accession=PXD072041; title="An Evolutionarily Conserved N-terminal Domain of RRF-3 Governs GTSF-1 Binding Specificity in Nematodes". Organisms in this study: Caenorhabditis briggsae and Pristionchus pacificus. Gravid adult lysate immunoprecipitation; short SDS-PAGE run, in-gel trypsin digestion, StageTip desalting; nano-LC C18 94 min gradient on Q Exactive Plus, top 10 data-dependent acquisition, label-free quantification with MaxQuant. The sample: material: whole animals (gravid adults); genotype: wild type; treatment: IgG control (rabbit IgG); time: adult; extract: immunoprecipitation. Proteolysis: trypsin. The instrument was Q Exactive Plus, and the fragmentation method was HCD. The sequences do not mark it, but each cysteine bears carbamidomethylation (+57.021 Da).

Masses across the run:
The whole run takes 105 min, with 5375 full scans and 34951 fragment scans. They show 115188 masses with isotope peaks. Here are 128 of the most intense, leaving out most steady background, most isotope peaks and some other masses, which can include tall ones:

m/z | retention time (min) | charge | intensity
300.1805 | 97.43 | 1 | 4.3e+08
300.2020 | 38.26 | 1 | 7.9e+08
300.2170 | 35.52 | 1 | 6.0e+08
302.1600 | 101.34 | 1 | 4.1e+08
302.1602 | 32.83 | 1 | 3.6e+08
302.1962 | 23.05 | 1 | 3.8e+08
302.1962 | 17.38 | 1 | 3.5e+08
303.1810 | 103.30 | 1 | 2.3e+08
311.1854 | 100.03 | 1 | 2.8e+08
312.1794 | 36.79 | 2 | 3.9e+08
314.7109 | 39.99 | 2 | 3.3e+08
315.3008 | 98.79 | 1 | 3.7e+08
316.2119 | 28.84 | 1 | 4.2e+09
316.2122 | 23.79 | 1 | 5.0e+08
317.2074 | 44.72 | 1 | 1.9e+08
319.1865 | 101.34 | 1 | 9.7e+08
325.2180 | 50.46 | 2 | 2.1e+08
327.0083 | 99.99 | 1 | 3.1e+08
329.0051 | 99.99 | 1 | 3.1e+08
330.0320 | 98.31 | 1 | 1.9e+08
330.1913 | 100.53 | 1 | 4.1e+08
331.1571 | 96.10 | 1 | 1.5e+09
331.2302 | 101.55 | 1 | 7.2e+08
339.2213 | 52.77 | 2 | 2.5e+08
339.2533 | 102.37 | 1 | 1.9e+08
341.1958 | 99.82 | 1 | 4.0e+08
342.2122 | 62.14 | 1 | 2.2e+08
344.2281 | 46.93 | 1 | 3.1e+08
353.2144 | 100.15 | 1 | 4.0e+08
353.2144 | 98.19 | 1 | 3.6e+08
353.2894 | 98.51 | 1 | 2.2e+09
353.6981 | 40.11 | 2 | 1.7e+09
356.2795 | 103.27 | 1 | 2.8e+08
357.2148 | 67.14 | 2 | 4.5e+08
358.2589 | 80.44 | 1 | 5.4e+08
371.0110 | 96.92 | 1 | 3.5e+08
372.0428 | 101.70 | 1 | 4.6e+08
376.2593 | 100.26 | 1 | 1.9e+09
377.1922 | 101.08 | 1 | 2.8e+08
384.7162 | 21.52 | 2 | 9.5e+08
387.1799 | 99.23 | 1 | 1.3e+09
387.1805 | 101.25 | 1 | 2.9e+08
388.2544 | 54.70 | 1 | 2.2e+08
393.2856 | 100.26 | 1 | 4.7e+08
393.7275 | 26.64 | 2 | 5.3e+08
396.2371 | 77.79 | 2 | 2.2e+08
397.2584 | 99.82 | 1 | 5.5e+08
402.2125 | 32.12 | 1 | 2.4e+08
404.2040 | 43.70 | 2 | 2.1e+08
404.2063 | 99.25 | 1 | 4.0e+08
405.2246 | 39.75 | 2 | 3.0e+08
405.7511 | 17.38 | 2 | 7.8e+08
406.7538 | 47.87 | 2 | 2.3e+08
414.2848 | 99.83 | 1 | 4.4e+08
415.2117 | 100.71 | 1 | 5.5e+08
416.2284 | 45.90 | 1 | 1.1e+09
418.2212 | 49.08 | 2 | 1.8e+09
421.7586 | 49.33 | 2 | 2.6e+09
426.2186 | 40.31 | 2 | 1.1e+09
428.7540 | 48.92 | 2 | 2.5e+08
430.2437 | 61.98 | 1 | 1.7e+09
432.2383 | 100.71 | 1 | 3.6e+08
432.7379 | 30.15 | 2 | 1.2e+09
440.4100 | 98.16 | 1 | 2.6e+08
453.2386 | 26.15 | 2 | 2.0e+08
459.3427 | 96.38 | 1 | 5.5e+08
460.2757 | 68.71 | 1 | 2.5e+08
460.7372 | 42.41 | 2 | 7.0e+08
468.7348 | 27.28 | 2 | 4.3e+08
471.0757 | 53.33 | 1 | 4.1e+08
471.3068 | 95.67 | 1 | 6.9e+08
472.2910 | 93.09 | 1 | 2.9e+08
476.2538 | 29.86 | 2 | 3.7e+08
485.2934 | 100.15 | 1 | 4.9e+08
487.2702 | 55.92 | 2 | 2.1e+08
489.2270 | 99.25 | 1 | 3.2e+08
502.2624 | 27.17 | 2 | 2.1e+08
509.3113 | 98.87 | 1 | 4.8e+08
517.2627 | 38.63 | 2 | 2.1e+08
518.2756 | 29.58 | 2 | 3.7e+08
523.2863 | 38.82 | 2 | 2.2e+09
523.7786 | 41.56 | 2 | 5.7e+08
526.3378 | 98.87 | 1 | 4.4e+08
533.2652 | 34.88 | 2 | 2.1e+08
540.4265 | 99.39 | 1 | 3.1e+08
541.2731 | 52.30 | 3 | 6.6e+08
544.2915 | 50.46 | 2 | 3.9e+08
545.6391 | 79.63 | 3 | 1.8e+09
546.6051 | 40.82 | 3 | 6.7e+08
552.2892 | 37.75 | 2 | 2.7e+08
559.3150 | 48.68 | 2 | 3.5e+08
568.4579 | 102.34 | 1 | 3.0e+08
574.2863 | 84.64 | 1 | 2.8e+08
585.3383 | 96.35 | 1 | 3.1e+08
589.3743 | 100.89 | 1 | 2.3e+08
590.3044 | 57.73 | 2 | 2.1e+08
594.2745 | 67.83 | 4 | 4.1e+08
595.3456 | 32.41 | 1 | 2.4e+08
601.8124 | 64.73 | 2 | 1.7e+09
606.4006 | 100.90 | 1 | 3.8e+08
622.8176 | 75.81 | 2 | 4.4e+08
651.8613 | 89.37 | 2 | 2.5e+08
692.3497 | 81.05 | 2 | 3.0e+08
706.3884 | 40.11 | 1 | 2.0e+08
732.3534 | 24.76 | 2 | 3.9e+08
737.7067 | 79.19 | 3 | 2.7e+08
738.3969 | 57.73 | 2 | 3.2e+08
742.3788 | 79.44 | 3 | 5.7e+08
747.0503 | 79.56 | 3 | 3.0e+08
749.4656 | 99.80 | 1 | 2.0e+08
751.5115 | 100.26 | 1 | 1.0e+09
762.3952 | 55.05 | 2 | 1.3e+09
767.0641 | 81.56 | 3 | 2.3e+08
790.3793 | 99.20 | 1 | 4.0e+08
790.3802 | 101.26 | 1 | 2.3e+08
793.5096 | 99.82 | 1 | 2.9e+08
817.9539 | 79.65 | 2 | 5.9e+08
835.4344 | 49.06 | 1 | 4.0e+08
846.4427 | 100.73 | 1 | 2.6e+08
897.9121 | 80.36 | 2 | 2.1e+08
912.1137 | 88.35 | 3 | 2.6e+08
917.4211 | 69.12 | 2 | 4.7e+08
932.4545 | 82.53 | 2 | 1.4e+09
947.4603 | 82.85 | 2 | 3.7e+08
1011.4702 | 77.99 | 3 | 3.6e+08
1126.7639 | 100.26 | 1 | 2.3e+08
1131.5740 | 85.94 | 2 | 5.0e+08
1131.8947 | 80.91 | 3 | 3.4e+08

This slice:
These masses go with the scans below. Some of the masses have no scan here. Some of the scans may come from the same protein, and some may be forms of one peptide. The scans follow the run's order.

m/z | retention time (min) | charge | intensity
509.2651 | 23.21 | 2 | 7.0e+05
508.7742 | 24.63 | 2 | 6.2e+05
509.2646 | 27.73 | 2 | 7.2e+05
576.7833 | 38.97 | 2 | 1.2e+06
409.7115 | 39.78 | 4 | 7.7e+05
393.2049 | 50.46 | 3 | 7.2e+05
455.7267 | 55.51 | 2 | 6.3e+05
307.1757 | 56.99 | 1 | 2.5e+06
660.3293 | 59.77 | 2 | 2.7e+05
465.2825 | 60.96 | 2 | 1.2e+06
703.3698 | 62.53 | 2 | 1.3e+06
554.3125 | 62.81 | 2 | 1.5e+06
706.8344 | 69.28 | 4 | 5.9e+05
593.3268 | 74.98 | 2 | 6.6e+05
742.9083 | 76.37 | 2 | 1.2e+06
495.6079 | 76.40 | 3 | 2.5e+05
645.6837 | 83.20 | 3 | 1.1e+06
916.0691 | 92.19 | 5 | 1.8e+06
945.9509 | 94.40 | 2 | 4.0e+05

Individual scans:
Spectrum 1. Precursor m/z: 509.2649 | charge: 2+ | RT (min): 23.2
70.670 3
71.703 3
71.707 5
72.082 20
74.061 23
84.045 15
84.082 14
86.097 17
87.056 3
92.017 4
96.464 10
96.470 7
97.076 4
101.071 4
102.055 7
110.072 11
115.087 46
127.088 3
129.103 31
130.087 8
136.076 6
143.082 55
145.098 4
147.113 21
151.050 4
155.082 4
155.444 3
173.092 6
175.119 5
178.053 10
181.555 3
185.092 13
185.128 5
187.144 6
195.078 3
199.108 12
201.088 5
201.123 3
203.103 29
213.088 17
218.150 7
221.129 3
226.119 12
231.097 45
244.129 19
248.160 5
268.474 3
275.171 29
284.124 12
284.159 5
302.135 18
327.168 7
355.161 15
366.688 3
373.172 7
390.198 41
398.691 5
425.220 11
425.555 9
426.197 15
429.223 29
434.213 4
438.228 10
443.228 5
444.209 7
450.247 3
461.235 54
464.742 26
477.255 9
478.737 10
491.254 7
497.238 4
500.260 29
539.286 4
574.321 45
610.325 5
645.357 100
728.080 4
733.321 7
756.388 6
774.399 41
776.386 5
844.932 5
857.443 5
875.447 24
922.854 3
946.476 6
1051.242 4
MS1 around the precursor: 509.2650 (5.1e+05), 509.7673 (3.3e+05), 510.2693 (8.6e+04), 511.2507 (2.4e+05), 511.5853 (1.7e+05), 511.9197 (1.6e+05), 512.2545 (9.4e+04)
Matched peaks: 147.113 [y1 +K], 218.150 [y2 +A], 275.171 [y3 +G], 390.198 [y4 +N[+0.9840]], 461.235 [y5 +A], 574.321 [y6 +I], 645.357 [y7 +A], 774.399 [y8 +E], 875.447 [y9 +T], 438.228 [y9^2+], 946.476 [y10 +A], 143.082 [b2 +AA], 244.129 [b3 +T], 373.172 [b4 +E], 444.209 [b5 +A], 129.103 [y1-H2O], 130.087 [y1-NH3], 201.123 [y2-NH3], 756.388 [y8-H2O], 857.443 [y9-H2O], 429.223 [y9-H2O^2+], 464.742 [y10-H2O^2+], 226.119 [b3-H2O], 355.161 [b4-H2O], 426.197 [b5-H2O], 539.286 [b6-H2O], 610.325 [b7-H2O], 115.087 [a2], 500.260 [precursor-H2O^2+], 145.098 [AT-CO internal], 155.082 [AT-H2O internal], 173.092 [AT internal], 185.128 [AI internal], 201.088 [EA internal], 203.103 [TE-CO internal], 213.088 [TE-H2O internal], 231.097 [TE internal], 284.124 [ATE-H2O internal], 302.135 [ATE internal], 74.061 [imm(T)], 84.045 [imm(E-H2O)], 84.082 [imm(K-NH3)], 86.097 [imm(L/I)], 102.055 [imm(E)]
Assignment: AATEAIAN[+0.9840]GAK 0.99
Protein: Prx-14 (WBGene00281276, A0A2A6BH55, Pristionchus pacificus)

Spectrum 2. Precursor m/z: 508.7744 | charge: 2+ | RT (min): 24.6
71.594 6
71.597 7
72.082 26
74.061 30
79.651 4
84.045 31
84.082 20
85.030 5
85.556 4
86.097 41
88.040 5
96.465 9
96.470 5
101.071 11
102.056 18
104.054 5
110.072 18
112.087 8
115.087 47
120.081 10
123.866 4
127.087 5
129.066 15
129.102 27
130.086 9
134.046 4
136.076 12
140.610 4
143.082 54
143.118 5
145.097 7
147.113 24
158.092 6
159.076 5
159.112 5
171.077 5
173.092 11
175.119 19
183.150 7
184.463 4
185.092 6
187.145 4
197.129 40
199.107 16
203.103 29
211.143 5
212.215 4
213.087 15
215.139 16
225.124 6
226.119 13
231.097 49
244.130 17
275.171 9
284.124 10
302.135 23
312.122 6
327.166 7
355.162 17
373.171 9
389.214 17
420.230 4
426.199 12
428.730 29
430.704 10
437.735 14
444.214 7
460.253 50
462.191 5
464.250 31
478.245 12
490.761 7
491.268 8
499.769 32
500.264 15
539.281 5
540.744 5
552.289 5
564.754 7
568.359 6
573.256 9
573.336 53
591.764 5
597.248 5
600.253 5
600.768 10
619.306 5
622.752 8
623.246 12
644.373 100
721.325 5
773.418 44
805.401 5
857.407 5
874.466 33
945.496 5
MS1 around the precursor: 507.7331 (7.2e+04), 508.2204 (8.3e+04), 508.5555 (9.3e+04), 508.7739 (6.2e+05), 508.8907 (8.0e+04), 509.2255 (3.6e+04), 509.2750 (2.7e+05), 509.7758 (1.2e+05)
Relative to scan 1, the neutral mass is about 0.98 Da lighter. The peaks in common include that scan's b2, b3, b4, b5, y1 and y3. Shifted by that mass: scan 1's y4 to 389.214, y5 to 460.253, y6 to 573.336, y7 to 644.373, y8 to 773.418.
Matched peaks: 147.113 [y1 +K], 275.171 [y3 +GA], 389.214 [y4 +N], 460.253 [y5 +A], 573.336 [y6 +I], 644.373 [y7 +A], 773.418 [y8 +E], 874.466 [y9 +T], 437.735 [y9^2+], 945.496 [y10 +A], 143.082 [b2 +AA], 244.130 [b3 +T], 373.171 [b4 +E], 444.214 [b5 +A], 129.102 [y1-H2O], 130.086 [y1-NH3], 428.730 [y9-H2O^2+], 464.250 [y10-H2O^2+], 226.119 [b3-H2O], 355.162 [b4-H2O], 426.199 [b5-H2O], 539.281 [b6-H2O], 115.087 [a2], 499.769 [precursor-H2O^2+], 500.264 [precursor-NH3^2+], 101.071 [GA-CO internal], 129.066 [GA internal], 145.097 [AT-CO internal], 173.092 [AT internal], 203.103 [TE-CO internal], 213.087 [TE-H2O internal], 231.097 [TE internal], 284.124 [ATE-H2O internal], 302.135 [ATE internal], 74.061 [imm(T)], 84.045 [imm(E-H2O)], 84.082 [imm(K-NH3)], 86.097 [imm(L/I)], 102.056 [imm(E)]
Assignment: AATEAIANGAK 0.99
Protein: Prx-14 (WBGene00281276, A0A2A6BH55, Pristionchus pacificus)

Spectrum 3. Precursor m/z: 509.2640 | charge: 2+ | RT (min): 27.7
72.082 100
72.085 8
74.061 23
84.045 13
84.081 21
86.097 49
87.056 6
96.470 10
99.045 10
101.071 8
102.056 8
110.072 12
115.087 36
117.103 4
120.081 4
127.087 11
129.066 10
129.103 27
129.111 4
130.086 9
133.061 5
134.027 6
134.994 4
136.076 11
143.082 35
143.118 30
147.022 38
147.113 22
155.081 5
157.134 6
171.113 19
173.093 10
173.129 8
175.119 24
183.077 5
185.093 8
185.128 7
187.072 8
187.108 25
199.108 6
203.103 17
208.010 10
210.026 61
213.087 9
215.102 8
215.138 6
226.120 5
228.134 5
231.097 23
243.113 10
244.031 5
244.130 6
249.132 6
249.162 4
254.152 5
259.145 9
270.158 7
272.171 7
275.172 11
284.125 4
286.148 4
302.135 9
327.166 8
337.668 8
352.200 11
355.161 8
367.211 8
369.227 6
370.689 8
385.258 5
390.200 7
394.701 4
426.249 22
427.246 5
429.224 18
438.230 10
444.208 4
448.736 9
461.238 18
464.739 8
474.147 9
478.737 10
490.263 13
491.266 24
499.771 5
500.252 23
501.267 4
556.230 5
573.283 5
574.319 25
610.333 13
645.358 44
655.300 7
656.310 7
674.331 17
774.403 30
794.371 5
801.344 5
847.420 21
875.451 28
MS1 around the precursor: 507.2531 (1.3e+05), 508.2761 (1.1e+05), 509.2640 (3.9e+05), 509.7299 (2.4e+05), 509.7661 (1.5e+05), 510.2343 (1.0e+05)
Same precursor as scan 1, but 4 min later. Recurring here: scan 1's y3, y4, y5, y6, y7, y8, y9 and y9^2+.
Matched peaks: 147.113 [y1 +K], 275.172 [y3 +GA], 390.200 [y4 +N[+0.9840]], 461.238 [y5 +A], 574.319 [y6 +I], 645.358 [y7 +A], 774.403 [y8 +E], 875.451 [y9 +T], 438.230 [y9^2+], 143.082 [b2 +AA], 244.130 [b3 +T], 444.208 [b5 +EA], 129.103 [y1-H2O], 130.086 [y1-NH3], 429.224 [y9-H2O^2+], 464.739 [y10-H2O^2+], 226.120 [b3-H2O], 355.161 [b4-H2O], 115.087 [a2], 284.125 [ATE-H2O internal], 302.135 [ATE internal], 74.061 [imm(T)], 84.045 [imm(E-H2O)], 84.081 [imm(K-NH3)], 86.097 [imm(L/I)], 102.056 [imm(E)]
Assignment: AATEAIAN[+0.9840]GAK 0.99
Protein: Prx-14 (WBGene00281276, A0A2A6BH55, Pristionchus pacificus)

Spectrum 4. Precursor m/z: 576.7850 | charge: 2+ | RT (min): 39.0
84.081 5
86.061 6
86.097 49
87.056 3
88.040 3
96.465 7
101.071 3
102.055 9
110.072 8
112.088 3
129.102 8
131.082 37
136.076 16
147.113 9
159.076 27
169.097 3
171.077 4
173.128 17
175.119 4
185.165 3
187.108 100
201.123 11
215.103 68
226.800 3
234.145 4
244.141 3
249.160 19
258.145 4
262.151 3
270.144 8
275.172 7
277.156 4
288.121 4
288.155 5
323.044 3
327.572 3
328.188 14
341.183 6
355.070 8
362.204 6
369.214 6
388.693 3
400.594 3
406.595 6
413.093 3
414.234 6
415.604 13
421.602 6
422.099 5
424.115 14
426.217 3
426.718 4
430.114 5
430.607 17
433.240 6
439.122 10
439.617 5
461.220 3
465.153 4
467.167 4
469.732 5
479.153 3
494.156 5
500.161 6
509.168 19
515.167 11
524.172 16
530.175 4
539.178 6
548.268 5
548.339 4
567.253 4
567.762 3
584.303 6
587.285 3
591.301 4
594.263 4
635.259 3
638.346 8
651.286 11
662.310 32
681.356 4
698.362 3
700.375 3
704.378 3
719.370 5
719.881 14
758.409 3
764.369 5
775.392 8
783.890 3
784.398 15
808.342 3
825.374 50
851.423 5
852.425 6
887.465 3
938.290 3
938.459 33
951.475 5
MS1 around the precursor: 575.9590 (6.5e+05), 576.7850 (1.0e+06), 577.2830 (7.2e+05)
Matched peaks: 147.113 [y1 +K], 275.172 [y2 +Q], 362.204 [y3 +S], 433.240 [y4 +A], 548.268 [y5 +D], 662.310 [y6 +N], 825.374 [y7 +Y], 938.459 [y8 +L], 469.732 [y8^2+], 215.103 [b2 +DV], 328.188 [b3 +L], 129.102 [y1-H2O], 258.145 [y2-NH3], 808.342 [y7-NH3], 461.220 [y8-NH3^2+], 587.285 [b5-H2O], 88.040 [a1], 187.108 [a2], 131.082 [AS-CO internal], 159.076 [AS internal], 249.160 [LY-CO internal], 277.156 [LY internal], 84.081 [imm(K-NH3)], 86.097 [imm(L/I)], 87.056 [imm(N)], 101.071 [imm(Q)], 136.076 [imm(Y)]
Assignment: DVLYNDASQK 0.90
Protein: Prx-14 (WBGene00281276, A0A2A6BH55, Pristionchus pacificus)

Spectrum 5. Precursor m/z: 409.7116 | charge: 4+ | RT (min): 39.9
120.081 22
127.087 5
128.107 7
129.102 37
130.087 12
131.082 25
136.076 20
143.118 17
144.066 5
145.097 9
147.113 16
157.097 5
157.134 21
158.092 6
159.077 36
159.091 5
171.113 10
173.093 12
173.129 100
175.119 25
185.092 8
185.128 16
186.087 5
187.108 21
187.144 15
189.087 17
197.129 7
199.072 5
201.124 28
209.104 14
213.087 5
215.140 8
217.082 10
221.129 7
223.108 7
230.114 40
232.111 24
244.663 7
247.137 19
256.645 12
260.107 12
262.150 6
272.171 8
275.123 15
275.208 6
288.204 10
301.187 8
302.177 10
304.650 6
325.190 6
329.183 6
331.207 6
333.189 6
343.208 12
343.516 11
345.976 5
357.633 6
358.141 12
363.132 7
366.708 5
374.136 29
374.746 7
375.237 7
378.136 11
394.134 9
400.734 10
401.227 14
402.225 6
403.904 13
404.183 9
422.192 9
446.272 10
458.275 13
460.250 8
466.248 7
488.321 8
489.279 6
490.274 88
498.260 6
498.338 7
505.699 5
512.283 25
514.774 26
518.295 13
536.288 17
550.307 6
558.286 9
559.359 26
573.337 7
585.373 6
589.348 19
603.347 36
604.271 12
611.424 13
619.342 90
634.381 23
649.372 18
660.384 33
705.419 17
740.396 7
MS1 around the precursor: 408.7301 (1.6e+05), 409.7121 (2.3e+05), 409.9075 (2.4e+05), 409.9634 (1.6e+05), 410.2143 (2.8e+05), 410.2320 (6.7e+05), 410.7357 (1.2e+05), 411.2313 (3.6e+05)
Matched peaks: 175.119 [y1 +R], 331.207 [y3 +GV], 460.250 [y4 +E], 573.337 [y5 +I], 466.248 [y8^2+ +DDK], 514.774 [y9^2+ +P], 343.516 [y9^3+], 558.286 [y10^2+ +S], 275.123 [b2 +HH], 422.192 [b3 +F], 304.650 [b5^2+ +VS], 158.092 [y1-NH3], 404.183 [b3-H2O], 120.081 [imm(F)]
Assignment: HHFVSPDDKIEGVR 0.90
Protein: Prx-14 (WBGene00281276, A0A2A6BH55, Pristionchus pacificus)

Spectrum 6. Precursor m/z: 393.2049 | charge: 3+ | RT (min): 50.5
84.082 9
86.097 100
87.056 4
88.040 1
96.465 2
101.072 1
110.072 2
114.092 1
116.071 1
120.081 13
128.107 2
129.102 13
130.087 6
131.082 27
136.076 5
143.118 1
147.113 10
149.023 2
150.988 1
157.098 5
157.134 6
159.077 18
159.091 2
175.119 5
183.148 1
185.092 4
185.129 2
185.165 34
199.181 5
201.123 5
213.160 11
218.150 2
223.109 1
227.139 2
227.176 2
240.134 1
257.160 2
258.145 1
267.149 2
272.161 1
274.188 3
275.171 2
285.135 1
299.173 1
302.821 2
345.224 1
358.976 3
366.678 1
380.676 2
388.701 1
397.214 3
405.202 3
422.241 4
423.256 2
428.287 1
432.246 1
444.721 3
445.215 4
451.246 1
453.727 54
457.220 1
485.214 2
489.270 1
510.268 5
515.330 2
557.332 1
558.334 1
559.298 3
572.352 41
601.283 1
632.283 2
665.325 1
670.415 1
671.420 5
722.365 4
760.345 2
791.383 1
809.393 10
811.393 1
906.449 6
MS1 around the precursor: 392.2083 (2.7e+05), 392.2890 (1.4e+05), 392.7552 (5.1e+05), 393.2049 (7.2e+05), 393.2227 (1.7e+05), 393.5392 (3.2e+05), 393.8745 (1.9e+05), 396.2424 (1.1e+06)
Matched peaks: 147.113 [y1 +K], 275.171 [y2 +Q], 422.241 [y3 +F], 559.298 [y4 +H], 722.365 [y5 +Y], 809.393 [y6 +S], 405.202 [y6^2+], 906.449 [y7 +P], 453.727 [y7^2+], 302.821 [y7^3+], 510.268 [y8^2+ +I], 159.077 [b2 +SA], 272.161 [b3 +I], 129.102 [y1-H2O], 130.087 [y1-NH3], 257.160 [y2-H2O], 258.145 [y2-NH3], 791.383 [y6-H2O], 444.721 [y7-H2O^2+], 445.215 [y7-NH3^2+], 131.082 [a2], 157.098 [PS-CO internal], 157.134 [AI-CO internal], 185.092 [PS internal], 185.129 [AI internal], 285.135 [HF internal], 485.214 [PSYH internal], 632.283 [PSYHF internal], 760.345 [PSYHFQ internal], 84.082 [imm(K-NH3)], 86.097 [imm(L/I)], 101.072 [imm(Q)], 110.072 [imm(H)], 120.081 [imm(F)], 136.076 [imm(Y)]
Assignment: SAIPSYHFQK 0.99
Protein: Prx-14 (WBGene00281276, A0A2A6BH55, Pristionchus pacificus)
Probably mixed in: LVGGLAVR (2+, m/z 392.76): 175.119 [y1], 213.160 [b2], 274.188 [y2], 345.224 [y3], 515.330 [y5], 572.352 [y6], 671.420 [y7]

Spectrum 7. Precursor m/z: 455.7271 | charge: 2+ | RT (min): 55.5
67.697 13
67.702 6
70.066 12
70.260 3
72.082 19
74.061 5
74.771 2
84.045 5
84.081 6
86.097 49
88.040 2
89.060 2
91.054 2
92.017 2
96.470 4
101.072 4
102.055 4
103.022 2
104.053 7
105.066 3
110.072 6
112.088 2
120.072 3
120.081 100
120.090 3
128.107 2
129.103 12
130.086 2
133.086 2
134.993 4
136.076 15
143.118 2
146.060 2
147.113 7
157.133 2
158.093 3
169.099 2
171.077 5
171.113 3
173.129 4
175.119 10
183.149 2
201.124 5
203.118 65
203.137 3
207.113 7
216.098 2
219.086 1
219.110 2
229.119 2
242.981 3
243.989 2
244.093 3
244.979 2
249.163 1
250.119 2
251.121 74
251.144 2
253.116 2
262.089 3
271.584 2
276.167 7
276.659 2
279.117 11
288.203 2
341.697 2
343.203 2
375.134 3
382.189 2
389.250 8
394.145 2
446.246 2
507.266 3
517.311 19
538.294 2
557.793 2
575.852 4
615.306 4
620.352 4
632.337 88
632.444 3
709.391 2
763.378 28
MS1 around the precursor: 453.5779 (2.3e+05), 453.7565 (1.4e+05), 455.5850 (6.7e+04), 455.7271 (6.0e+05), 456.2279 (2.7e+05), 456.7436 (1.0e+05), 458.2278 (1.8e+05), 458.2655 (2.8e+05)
Matched peaks: 175.119 [y1 +R], 276.167 [y2 +T], 389.250 [y3 +L], 517.311 [y4 +Q], 632.337 [y5 +D], 763.378 [y6 +M], 382.189 [y6^2+], 279.117 [b2 +FM], 394.145 [b3 +D], 158.093 [y1-NH3], 615.306 [y5-NH3], 251.121 [a2], 216.098 [DQ-CO internal], 244.093 [DQ internal], 375.134 [MDQ internal], 74.061 [imm(T)], 84.045 [imm(Q-NH3)], 86.097 [imm(L/I)], 88.040 [imm(D)], 101.072 [imm(Q)], 104.053 [imm(M)], 112.088 [imm(R-NH3)], 120.081 [imm(F)]
Assignment: FMDQLTR 0.99
Protein: Prx-14 (WBGene00281276, A0A2A6BH55, Pristionchus pacificus)

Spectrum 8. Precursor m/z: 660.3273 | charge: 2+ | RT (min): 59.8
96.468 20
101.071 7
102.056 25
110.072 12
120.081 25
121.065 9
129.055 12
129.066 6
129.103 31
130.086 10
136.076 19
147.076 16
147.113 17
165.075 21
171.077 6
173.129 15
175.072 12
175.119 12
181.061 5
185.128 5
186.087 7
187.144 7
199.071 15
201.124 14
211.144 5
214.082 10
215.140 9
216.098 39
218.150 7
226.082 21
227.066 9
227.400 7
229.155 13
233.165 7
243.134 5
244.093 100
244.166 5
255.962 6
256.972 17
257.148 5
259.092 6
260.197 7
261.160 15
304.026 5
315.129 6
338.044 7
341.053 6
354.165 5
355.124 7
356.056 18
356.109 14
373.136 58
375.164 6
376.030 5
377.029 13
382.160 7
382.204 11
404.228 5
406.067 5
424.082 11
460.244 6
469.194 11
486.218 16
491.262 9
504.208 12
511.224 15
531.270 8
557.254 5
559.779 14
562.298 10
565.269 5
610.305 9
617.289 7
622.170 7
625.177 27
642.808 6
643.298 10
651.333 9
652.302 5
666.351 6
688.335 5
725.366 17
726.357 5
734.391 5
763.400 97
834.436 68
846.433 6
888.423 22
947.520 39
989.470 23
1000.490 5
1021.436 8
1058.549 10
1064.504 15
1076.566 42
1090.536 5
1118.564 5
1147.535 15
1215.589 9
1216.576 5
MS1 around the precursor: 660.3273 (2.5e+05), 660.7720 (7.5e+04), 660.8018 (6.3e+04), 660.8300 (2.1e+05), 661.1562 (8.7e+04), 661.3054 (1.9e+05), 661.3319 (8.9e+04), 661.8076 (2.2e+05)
Matched peaks: 147.113 [y1 +K], 260.197 [y2 +L], 666.351 [y5 +NYE], 763.400 [y6 +P], 382.204 [y6^2+], 834.436 [y7 +A], 947.520 [y8 +L], 1076.566 [y9 +E], 244.093 [b2 +NE], 373.136 [b3 +E], 486.218 [b4 +L], 557.254 [b5 +A], 129.103 [y1-H2O], 130.086 [y1-NH3], 1058.549 [y9-H2O], 226.082 [b2-H2O], 227.066 [b2-NH3], 355.124 [b3-H2O], 356.109 [b3-NH3], 469.194 [b4-NH3], 216.098 [a2], 185.128 [LA internal], 215.140 [EL-CO internal], 243.134 [EL internal], 259.092 [EE internal], 375.164 [PNY internal], 504.208 [PNYE internal], 617.289 [PNYEL internal], 102.056 [imm(E)], 136.076 [imm(Y)]
Assignment: NEELAPNYELK 0.99
Protein: Metalloendopeptidase (WBGene00097160, A0A8R1U626, Pristionchus pacificus)

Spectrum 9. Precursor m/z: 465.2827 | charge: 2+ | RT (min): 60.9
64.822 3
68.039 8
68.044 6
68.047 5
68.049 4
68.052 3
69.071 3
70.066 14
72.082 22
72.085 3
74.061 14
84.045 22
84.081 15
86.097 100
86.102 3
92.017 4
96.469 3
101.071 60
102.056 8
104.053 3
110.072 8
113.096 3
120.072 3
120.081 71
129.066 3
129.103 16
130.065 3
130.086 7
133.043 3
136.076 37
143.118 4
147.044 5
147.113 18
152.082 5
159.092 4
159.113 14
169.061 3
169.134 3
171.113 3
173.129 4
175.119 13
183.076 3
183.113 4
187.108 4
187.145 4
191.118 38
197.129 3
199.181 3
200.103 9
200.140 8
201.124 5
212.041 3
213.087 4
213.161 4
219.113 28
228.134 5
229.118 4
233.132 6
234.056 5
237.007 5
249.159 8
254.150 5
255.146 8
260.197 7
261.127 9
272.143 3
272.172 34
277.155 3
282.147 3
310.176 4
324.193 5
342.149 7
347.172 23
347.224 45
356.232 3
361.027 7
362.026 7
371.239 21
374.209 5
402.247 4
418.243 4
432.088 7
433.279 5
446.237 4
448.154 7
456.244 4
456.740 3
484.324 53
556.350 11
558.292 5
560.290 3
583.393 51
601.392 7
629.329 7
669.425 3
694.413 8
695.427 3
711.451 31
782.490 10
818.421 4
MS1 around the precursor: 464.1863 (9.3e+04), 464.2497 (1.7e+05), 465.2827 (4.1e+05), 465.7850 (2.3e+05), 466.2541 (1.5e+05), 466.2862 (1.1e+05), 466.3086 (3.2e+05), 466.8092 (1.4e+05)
Matched peaks: 175.119 [y1 +R], 272.172 [y2 +P], 371.239 [y3 +V], 484.324 [y4 +I], 583.393 [y5 +V], 711.451 [y6 +Q], 356.232 [y6^2+], 782.490 [y7 +A], 219.113 [b2 +FA], 347.172 [b3 +Q], 446.237 [b4 +V], 255.146 [y2-NH3], 191.118 [a2], 418.243 [a4], 169.134 [VP-CO internal], 197.129 [VP internal], 200.103 [AQ internal], 200.140 [QV-CO internal], 213.161 [VI internal], 228.134 [QV internal], 70.066 [imm(P)], 72.082 [imm(V)], 84.045 [imm(Q-NH3)], 86.097 [imm(L/I)], 101.071 [imm(Q)], 120.081 [imm(F)]
Assignment: FAQVIVPR 0.99
Protein: Protein YIPF (WBGene00305146, A0A8R1Z6Z2, Pristionchus pacificus)

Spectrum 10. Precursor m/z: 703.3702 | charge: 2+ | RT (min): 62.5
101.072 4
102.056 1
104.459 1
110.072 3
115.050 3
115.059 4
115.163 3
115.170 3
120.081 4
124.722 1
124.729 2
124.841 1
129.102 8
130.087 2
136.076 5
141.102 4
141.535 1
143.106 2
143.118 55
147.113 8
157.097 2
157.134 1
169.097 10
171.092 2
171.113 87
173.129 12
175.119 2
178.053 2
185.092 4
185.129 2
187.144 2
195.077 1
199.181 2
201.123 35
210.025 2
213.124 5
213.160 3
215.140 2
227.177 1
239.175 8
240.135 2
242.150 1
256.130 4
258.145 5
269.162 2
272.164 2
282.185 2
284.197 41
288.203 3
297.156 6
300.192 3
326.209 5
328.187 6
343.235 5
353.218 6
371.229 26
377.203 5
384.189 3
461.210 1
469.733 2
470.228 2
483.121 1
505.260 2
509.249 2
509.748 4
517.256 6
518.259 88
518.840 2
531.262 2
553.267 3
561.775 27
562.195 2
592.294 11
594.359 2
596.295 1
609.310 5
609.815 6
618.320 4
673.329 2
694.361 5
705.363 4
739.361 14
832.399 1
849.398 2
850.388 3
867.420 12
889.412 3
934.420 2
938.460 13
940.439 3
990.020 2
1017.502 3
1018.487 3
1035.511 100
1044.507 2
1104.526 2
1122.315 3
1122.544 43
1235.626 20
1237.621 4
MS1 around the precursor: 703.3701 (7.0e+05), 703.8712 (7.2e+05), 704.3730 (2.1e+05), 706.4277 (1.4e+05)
Matched peaks: 147.113 [y1 +K], 377.203 [y3 +TE], 505.260 [y4 +Q], 592.294 [y5 +S], 739.361 [y6 +F], 867.420 [y7 +Q], 938.460 [y8 +A], 469.733 [y8^2+], 1035.511 [y9 +P], 518.259 [y9^2+], 1122.544 [y10 +S], 561.775 [y10^2+], 1235.626 [y11 +L], 618.320 [y11^2+], 171.113 [b2 +AV], 284.197 [b3 +L], 371.229 [b4 +S], 129.102 [y1-H2O], 130.087 [y1-NH3], 258.145 [y2-H2O], 850.388 [y7-NH3], 1017.502 [y9-H2O], 1018.487 [y9-NH3], 509.249 [y9-H2O^2+], 509.748 [y9-NH3^2+], 1104.526 [y10-H2O], 553.267 [y10-NH3^2+], 609.310 [y11-H2O^2+], 353.218 [b4-H2O], 143.118 [a2], 343.235 [a4], 694.361 [precursor-H2O^2+], 141.102 [PA-CO internal], 157.097 [SP-CO internal], 169.097 [PA internal], 173.129 [LS-CO internal], 185.092 [SP internal], 201.123 [LS internal], 213.160 [VL internal], 256.130 [SPA internal], 297.156 [PAQ internal], 300.192 [VLS internal], 384.189 [SPAQ internal], 101.072 [imm(Q)], 102.056 [imm(E)], 120.081 [imm(F)], 609.815 [y11-H2O^2+ isotope]
Assignment: AVLSPAQFSQTEK 0.99
Protein: Prx-14 (WBGene00281276, A0A2A6BH55, Pristionchus pacificus)

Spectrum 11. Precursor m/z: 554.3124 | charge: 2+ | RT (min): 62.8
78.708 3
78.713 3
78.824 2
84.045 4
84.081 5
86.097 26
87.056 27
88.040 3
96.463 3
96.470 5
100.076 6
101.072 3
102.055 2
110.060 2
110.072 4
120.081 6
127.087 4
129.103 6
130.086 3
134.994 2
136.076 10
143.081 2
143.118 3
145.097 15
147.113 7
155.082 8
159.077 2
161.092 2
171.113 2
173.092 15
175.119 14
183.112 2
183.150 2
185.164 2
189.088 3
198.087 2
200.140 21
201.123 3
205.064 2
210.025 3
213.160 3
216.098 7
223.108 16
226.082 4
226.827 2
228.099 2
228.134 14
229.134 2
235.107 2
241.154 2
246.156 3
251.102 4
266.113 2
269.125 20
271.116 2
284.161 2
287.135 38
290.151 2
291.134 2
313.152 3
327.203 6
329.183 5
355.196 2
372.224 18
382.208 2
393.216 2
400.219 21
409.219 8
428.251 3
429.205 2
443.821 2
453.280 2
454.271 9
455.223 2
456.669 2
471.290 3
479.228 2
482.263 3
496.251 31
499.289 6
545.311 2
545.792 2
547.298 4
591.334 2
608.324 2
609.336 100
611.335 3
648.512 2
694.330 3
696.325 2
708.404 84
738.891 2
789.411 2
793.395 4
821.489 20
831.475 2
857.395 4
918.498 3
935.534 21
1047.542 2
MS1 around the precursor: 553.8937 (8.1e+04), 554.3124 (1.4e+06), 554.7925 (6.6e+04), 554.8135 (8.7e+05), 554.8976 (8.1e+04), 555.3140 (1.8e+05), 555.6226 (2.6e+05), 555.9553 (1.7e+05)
Matched peaks: 175.119 [y1 +R], 246.156 [y2 +A], 409.219 [y3 +Y], 496.251 [y4 +S], 609.336 [y5 +I], 708.404 [y6 +V], 821.489 [y7 +L], 935.534 [y8 +N], 173.092 [b2 +AT], 287.135 [b3 +N], 400.219 [b4 +L], 499.289 [b5 +V], 479.228 [y4-NH3], 918.498 [y8-NH3], 155.082 [b2-H2O], 269.125 [b3-H2O], 382.208 [b4-H2O], 482.263 [b5-NH3], 145.097 [a2], 372.224 [a4], 471.290 [a5], 545.311 [precursor-H2O^2+], 183.112 [IS-H2O internal], 185.164 [LV-CO internal], 198.087 [TN-H2O internal], 200.140 [NL-CO internal], 201.123 [IS internal], 213.160 [LV internal], 216.098 [TN internal], 223.108 [SY-CO internal], 228.134 [NL internal], 235.107 [YA internal], 251.102 [SY internal], 327.203 [NLV internal], 329.183 [TNL internal], 428.251 [TNLV internal], 86.097 [imm(L/I)], 87.056 [imm(N)], 136.076 [imm(Y)]
Assignment: ATNLVISYAR 0.99
Protein: Prx-14 (WBGene00281276, A0A2A6BH55, Pristionchus pacificus)

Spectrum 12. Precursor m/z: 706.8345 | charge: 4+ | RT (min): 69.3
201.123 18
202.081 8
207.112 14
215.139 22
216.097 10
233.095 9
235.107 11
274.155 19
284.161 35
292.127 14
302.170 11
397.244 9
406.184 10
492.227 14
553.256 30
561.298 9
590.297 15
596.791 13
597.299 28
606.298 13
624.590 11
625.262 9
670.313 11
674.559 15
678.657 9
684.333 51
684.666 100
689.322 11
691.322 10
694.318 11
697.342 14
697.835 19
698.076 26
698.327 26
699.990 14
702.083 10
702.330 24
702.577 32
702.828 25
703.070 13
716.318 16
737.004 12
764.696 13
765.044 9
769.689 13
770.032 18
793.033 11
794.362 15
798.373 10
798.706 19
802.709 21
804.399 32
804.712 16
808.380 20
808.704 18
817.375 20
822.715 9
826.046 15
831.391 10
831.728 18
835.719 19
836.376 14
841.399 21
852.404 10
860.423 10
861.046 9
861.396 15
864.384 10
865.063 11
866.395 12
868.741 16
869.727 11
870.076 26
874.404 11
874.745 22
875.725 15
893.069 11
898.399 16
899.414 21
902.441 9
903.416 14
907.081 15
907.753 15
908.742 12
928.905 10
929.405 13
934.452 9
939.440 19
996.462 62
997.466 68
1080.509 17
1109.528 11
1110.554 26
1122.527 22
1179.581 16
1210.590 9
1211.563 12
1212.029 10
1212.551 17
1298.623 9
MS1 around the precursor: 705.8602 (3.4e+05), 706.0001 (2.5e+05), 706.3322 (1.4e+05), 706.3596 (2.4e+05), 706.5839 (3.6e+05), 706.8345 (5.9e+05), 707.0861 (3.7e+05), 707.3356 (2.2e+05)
Matched peaks: none made
Assignment: unknown

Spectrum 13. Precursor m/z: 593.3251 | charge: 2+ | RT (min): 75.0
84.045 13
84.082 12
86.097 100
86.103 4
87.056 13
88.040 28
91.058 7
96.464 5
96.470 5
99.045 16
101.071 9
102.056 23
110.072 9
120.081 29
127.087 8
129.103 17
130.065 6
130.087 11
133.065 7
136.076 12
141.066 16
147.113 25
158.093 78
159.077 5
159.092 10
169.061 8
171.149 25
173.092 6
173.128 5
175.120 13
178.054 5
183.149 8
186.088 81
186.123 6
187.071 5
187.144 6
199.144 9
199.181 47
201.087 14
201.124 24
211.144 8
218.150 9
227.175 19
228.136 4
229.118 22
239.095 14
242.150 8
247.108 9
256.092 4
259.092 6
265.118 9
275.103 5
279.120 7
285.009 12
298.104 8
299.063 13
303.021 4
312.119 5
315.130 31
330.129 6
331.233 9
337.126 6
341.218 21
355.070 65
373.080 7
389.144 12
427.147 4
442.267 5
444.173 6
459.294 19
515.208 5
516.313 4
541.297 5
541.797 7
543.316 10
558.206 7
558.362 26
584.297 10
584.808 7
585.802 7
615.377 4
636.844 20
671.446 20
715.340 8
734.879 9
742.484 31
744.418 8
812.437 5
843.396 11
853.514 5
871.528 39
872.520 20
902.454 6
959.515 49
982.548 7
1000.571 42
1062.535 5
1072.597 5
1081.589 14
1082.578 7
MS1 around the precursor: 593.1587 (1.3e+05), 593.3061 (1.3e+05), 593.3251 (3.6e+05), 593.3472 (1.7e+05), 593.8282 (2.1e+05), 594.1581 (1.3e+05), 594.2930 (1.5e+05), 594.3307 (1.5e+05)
Matched peaks: 147.113 [y1 +K], 218.150 [y2 +A], 331.233 [y3 +L], 459.294 [y4 +Q], 558.362 [y5 +V], 671.446 [y6 +L], 742.484 [y7 +A], 871.528 [y8 +E], 1000.571 [y9 +E], 186.088 [b2 +NA], 315.130 [b3 +E], 444.173 [b4 +E], 515.208 [b5 +A], 129.103 [y1-H2O], 130.087 [y1-NH3], 201.124 [y2-NH3], 442.267 [y4-NH3], 853.514 [y8-H2O], 169.061 [b2-NH3], 298.104 [b3-NH3], 427.147 [b4-NH3], 87.056 [a1], 158.093 [a2], 173.092 [AE-CO internal], 201.087 [AE internal], 228.136 [VQ internal], 242.150 [QL internal], 259.092 [EE internal], 312.119 [AEE-H2O internal], 330.129 [AEE internal], 341.218 [LVQ internal], 84.045 [imm(E-H2O)], 84.082 [imm(K-NH3)], 86.097 [imm(L/I)], 101.071 [imm(Q)], 102.056 [imm(E)]
Assignment: NAEEALVQLAK 0.90
Protein: Metalloendopeptidase (WBGene00097160, A0A8R1U626, Pristionchus pacificus)

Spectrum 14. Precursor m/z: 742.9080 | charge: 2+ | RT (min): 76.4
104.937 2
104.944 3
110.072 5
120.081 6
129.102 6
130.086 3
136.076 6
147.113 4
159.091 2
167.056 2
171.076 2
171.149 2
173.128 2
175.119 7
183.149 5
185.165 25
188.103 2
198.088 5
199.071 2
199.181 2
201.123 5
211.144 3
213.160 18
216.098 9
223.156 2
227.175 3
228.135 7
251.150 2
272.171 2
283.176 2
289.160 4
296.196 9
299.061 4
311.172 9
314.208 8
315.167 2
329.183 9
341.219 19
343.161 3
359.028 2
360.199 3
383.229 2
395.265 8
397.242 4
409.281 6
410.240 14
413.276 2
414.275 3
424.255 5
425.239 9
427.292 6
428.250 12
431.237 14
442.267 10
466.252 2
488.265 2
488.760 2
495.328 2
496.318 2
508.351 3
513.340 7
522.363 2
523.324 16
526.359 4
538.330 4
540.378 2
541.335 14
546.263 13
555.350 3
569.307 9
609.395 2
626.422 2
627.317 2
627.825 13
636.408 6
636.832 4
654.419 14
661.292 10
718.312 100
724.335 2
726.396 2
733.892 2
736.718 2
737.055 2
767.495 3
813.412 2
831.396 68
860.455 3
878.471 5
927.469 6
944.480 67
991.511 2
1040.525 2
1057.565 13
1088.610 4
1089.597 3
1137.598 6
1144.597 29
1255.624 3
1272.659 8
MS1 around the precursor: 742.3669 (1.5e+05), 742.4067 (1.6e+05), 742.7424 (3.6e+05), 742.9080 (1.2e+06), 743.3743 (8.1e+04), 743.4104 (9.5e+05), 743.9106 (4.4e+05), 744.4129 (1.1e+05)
Matched peaks: 175.119 [y1 +R], 289.160 [y2 +N], 360.199 [y3 +A], 431.237 [y4 +A], 546.263 [y5 +D], 661.292 [y6 +D], 718.312 [y7 +G], 831.396 [y8 +I], 944.480 [y9 +L], 1057.565 [y10 +L], 1144.597 [y11 +S], 1272.659 [y12 +Q], 636.832 [y12^2+], 213.160 [b2 +LV], 341.219 [b3 +Q], 428.250 [b4 +S], 541.335 [b5 +L], 654.419 [b6 +L], 1255.624 [y12-NH3], 627.825 [y12-H2O^2+], 410.240 [b4-H2O], 523.324 [b5-H2O], 636.408 [b6-H2O], 185.165 [a2], 513.340 [a5], 626.422 [a6], 173.128 [SL-CO internal], 188.103 [QS-CO internal], 198.088 [QS-H2O internal], 199.181 [LL-CO internal], 201.123 [SL internal], 216.098 [QS internal], 227.175 [LL internal], 228.135 [VQ internal], 296.196 [SLL-H2O internal], 311.172 [QSL-H2O internal], 314.208 [SLL internal], 315.167 [VQS internal], 329.183 [QSL internal], 427.292 [SLLI internal], 442.267 [QSLL internal]
Assignment: LVQSLLIGDDAANR 0.99
Protein: Prx-14 (WBGene00281276, A0A2A6BH55, Pristionchus pacificus)

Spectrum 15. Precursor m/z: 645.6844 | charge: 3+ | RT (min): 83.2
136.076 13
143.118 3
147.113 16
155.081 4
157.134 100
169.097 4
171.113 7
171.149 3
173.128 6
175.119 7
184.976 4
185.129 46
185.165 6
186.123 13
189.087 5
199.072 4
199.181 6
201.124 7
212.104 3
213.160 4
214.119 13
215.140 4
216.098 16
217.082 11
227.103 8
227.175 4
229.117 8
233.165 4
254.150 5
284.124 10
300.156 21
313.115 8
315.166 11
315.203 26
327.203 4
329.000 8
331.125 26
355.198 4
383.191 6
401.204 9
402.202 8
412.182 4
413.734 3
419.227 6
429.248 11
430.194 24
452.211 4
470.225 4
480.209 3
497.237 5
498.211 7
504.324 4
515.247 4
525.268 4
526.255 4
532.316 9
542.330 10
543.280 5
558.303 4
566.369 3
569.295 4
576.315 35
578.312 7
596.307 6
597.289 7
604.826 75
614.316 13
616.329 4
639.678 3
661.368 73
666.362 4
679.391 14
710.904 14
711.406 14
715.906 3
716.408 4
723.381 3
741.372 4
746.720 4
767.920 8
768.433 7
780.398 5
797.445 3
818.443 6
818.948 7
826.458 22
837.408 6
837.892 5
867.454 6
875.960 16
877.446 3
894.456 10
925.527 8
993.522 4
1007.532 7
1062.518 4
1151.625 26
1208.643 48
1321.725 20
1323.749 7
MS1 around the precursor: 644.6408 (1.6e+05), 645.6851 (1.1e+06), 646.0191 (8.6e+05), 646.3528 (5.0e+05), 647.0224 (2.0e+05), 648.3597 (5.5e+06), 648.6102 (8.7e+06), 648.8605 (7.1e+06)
Matched peaks: 147.113 [y1 +K], 315.203 [y3 +PA], 429.248 [y4 +N], 542.330 [y5 +L], 679.391 [y6 +H], 826.458 [y7 +F], 413.734 [y7^2+], 925.527 [y8 +V], 1151.625 [y10 +PE], 576.315 [y10^2+], 1208.643 [y11 +G], 604.826 [y11^2+], 1321.725 [y12 +L], 661.368 [y12^2+], 710.904 [y13^2+ +V], 767.920 [y14^2+ +N], 818.443 [y15^2+ +T], 875.960 [y16^2+ +D], 185.129 [b2 +AL], 300.156 [b3 +D], 401.204 [b4 +T], 515.247 [b5 +N], 614.316 [b6 +V], 201.124 [y2-NH3], 867.454 [y16-NH3^2+], 383.191 [b4-H2O], 497.237 [b5-H2O], 596.307 [b6-H2O], 597.289 [b6-NH3], 157.134 [a2], 639.678 [precursor-H2O^3+], 143.118 [LG-CO internal], 155.081 [GP internal], 169.097 [PA internal], 171.113 [LG internal], 185.165 [VL-CO internal], 186.123 [NV-CO internal], 189.087 [DT-CO internal], 199.072 [DT-H2O internal], 212.104 [NP internal], 213.160 [VL internal], 214.119 [NV internal], 216.098 [TN internal], 217.082 [DT internal], 227.103 [PE internal], 229.117 [LD internal], 284.124 [GPE internal], 313.115 [DTN-H2O internal], 315.166 [TNV internal], 327.203 [NVL internal], 331.125 [DTN internal], 430.194 [DTNV internal], 723.381 [PEVFHL internal], 711.406 [y13^2+ isotope], 818.948 [y15^2+ isotope]
Assignment: ALDTNVLGPEVFHLNPAK 0.99
Protein: Prx-14 (WBGene00281276, A0A2A6BH55, Pristionchus pacificus)

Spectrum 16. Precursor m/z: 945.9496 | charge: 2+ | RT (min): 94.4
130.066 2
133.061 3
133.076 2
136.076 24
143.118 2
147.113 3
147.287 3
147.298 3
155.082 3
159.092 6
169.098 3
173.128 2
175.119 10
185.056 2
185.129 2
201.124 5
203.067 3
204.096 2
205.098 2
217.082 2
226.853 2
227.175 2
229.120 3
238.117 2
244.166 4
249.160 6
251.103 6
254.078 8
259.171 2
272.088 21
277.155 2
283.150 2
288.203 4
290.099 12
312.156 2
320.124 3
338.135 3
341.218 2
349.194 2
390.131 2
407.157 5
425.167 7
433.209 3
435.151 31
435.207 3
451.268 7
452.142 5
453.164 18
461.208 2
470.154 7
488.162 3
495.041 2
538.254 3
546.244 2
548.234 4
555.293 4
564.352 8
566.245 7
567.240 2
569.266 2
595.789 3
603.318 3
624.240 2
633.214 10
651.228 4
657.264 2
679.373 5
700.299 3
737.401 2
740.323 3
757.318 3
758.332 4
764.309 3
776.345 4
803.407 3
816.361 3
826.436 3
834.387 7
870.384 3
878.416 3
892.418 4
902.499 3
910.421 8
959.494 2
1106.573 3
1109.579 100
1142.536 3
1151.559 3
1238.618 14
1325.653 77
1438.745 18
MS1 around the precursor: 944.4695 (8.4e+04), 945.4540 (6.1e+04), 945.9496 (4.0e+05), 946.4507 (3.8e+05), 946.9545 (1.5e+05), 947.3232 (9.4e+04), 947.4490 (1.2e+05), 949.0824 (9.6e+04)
Matched peaks: 175.119 [y1 +R], 288.203 [y2 +L], 451.268 [y3 +Y], 564.352 [y4 +I], 679.373 [y5 +D], 826.436 [y6 +F], 1109.579 [y8 +PW], 555.293 [y8^2+], 1238.618 [y9 +E], 1325.653 [y10 +S], 1438.745 [y11 +I], 203.067 [b2 +DS], 290.099 [b3 +S], 453.164 [b4 +Y], 566.245 [b5 +I], 185.056 [b2-H2O], 272.088 [b3-H2O], 435.151 [b4-H2O], 548.234 [b5-H2O], 764.309 [b7-H2O], 425.167 [a4], 538.254 [a5], 173.128 [IS-CO internal], 201.124 [IS internal], 217.082 [SE internal], 229.120 [DI internal], 249.160 [YI-CO internal], 251.103 [SY internal], 277.155 [YI internal], 320.124 [SSY-H2O internal], 338.135 [SSY internal], 136.076 [imm(Y)], 159.092 [imm(W)]
Assignment: DSSYISEPWFDIYLR 0.99
Protein: Prx-14 (WBGene00281276, A0A2A6BH55, Pristionchus pacificus)

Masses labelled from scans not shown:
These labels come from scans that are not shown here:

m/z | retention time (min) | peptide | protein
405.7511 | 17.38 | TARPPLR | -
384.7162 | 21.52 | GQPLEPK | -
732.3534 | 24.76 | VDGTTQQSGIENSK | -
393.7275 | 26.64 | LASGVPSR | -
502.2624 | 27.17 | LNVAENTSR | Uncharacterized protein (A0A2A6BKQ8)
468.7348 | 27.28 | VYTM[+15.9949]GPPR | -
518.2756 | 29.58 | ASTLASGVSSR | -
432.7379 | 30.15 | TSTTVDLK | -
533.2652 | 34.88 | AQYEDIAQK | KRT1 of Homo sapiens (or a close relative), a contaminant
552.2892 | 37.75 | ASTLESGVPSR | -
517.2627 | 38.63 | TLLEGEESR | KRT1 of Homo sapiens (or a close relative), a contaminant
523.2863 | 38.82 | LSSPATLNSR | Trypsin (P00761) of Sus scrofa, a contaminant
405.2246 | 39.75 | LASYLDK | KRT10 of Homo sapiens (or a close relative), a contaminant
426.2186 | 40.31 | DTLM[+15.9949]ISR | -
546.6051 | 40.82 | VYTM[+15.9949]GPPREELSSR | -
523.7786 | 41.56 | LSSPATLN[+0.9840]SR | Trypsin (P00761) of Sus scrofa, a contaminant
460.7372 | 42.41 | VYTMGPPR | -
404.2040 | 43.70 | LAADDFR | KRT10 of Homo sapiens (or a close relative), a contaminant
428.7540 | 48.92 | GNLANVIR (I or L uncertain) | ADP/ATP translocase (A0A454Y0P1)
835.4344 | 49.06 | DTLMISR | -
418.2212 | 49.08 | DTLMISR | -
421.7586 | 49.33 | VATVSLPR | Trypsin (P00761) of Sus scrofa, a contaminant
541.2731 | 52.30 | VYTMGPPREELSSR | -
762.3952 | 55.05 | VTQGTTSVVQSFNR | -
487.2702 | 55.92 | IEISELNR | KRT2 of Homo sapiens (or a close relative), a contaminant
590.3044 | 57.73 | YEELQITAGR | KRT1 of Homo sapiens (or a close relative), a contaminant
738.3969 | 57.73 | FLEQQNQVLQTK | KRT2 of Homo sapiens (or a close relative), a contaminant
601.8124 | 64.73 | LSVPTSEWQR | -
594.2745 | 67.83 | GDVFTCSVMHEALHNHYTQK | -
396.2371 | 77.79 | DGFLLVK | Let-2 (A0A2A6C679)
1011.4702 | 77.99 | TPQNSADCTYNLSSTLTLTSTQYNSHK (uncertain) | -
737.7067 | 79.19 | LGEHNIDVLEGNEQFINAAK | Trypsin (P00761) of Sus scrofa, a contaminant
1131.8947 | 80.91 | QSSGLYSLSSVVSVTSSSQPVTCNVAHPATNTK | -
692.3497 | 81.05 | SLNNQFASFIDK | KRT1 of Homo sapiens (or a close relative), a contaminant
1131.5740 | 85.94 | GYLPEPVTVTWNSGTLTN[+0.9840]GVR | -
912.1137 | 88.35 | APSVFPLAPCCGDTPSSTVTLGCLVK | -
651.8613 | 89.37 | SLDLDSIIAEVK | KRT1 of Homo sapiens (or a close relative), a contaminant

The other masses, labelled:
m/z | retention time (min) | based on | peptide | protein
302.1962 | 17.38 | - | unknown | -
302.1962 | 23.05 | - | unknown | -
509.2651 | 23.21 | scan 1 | AATEAIAN[+0.9840]GAK | Prx-14 (A0A2A6BH55)
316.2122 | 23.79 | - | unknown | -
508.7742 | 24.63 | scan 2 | AATEAIANGAK | Prx-14 (A0A2A6BH55)
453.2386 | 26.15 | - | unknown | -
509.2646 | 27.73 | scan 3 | AATEAIAN[+0.9840]GAK | Prx-14 (A0A2A6BH55)
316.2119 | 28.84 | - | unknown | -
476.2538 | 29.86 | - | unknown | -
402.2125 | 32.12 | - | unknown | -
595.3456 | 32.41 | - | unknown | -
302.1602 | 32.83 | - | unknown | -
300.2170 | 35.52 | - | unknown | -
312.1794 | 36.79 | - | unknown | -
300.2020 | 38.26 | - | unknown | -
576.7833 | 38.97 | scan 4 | DVLYNDASQK | Prx-14 (A0A2A6BH55)
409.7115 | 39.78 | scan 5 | HHFVSPDDKIEGVR | Prx-14 (A0A2A6BH55)
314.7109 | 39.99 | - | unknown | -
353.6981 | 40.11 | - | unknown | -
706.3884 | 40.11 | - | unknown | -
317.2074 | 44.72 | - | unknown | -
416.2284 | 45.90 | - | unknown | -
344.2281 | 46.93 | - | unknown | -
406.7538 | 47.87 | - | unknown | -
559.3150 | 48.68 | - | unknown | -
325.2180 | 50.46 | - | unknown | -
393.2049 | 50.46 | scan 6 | SAIPSYHFQK | Prx-14 (A0A2A6BH55)
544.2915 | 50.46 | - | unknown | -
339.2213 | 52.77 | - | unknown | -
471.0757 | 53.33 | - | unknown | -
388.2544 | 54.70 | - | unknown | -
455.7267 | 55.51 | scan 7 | FMDQLTR | Prx-14 (A0A2A6BH55)
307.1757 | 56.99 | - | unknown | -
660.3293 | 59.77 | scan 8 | NEELAPNYELK | Metalloendopeptidase (A0A8R1U626)
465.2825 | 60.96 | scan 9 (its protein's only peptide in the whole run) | FAQVIVPR | Protein YIPF (A0A8R1Z6Z2) (rests on one peptide)
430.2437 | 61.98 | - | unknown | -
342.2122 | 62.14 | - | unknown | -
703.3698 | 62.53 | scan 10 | AVLSPAQFSQTEK | Prx-14 (A0A2A6BH55)
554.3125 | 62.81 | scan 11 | ATNLVISYAR | Prx-14 (A0A2A6BH55)
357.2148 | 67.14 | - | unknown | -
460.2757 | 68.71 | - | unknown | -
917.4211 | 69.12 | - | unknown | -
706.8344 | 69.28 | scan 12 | unknown | -
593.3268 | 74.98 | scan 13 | NAEEALVQLAK | Metalloendopeptidase (A0A8R1U626)
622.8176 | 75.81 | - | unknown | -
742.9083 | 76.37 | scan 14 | LVQSLLIGDDAANR | Prx-14 (A0A2A6BH55)
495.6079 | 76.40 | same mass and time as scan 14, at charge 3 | LVQSLLIGDDAANR | Prx-14 (A0A2A6BH55)
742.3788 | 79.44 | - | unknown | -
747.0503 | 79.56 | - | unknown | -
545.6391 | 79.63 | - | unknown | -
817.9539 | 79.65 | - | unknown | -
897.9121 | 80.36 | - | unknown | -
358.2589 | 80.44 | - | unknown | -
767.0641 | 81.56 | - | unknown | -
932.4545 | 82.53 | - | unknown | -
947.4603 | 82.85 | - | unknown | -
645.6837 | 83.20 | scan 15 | ALDTNVLGPEVFHLNPAK | Prx-14 (A0A2A6BH55)
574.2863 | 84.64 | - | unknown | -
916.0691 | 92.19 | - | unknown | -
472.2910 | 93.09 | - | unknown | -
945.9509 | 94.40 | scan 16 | DSSYISEPWFDIYLR | Prx-14 (A0A2A6BH55)
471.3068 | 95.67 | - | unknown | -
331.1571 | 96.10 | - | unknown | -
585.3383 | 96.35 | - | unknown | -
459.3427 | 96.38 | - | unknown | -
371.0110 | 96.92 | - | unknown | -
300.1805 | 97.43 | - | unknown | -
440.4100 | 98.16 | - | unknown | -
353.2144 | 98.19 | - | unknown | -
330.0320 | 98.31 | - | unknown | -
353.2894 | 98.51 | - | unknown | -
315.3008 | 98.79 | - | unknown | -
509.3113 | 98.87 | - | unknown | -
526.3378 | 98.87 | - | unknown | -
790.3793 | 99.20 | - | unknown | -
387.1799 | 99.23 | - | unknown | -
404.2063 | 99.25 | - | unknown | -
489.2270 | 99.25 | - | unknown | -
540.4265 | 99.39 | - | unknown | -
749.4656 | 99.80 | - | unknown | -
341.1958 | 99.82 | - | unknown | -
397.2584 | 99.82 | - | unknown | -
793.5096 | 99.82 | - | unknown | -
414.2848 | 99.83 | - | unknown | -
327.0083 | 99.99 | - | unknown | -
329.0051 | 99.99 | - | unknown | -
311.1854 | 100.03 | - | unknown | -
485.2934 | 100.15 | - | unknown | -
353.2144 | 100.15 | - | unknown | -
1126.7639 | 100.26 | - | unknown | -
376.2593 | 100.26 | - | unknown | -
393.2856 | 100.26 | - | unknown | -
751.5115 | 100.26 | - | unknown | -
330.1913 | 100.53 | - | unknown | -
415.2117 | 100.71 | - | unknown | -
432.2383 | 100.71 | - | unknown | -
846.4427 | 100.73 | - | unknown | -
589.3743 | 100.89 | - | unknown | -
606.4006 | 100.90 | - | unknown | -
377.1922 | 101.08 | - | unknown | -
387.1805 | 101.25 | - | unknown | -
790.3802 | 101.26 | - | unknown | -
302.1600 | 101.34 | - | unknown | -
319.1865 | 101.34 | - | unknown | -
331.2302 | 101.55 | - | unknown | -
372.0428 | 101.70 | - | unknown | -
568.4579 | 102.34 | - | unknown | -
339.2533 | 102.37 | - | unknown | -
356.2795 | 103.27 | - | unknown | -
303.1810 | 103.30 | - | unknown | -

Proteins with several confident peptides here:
- Scans 1, 2, 3, 4, 5, 6, 7, 10, 11, 14, 15 and 16: 10 peptides of Prx-14 (WBGene00281276, A0A2A6BH55, Pristionchus pacificus). These scans cover residues 36-45, 68-80, 106-120, 143-159, 163-180, 230-239, 338-351, 395-408 and 511-521 of its 911 residues.
- Scans 8 and 13: 2 peptides of Metalloendopeptidase (WBGene00097160, A0A8R1U626, Pristionchus pacificus). These scans cover residues 82-92 and 226-236 of its 1524 residues.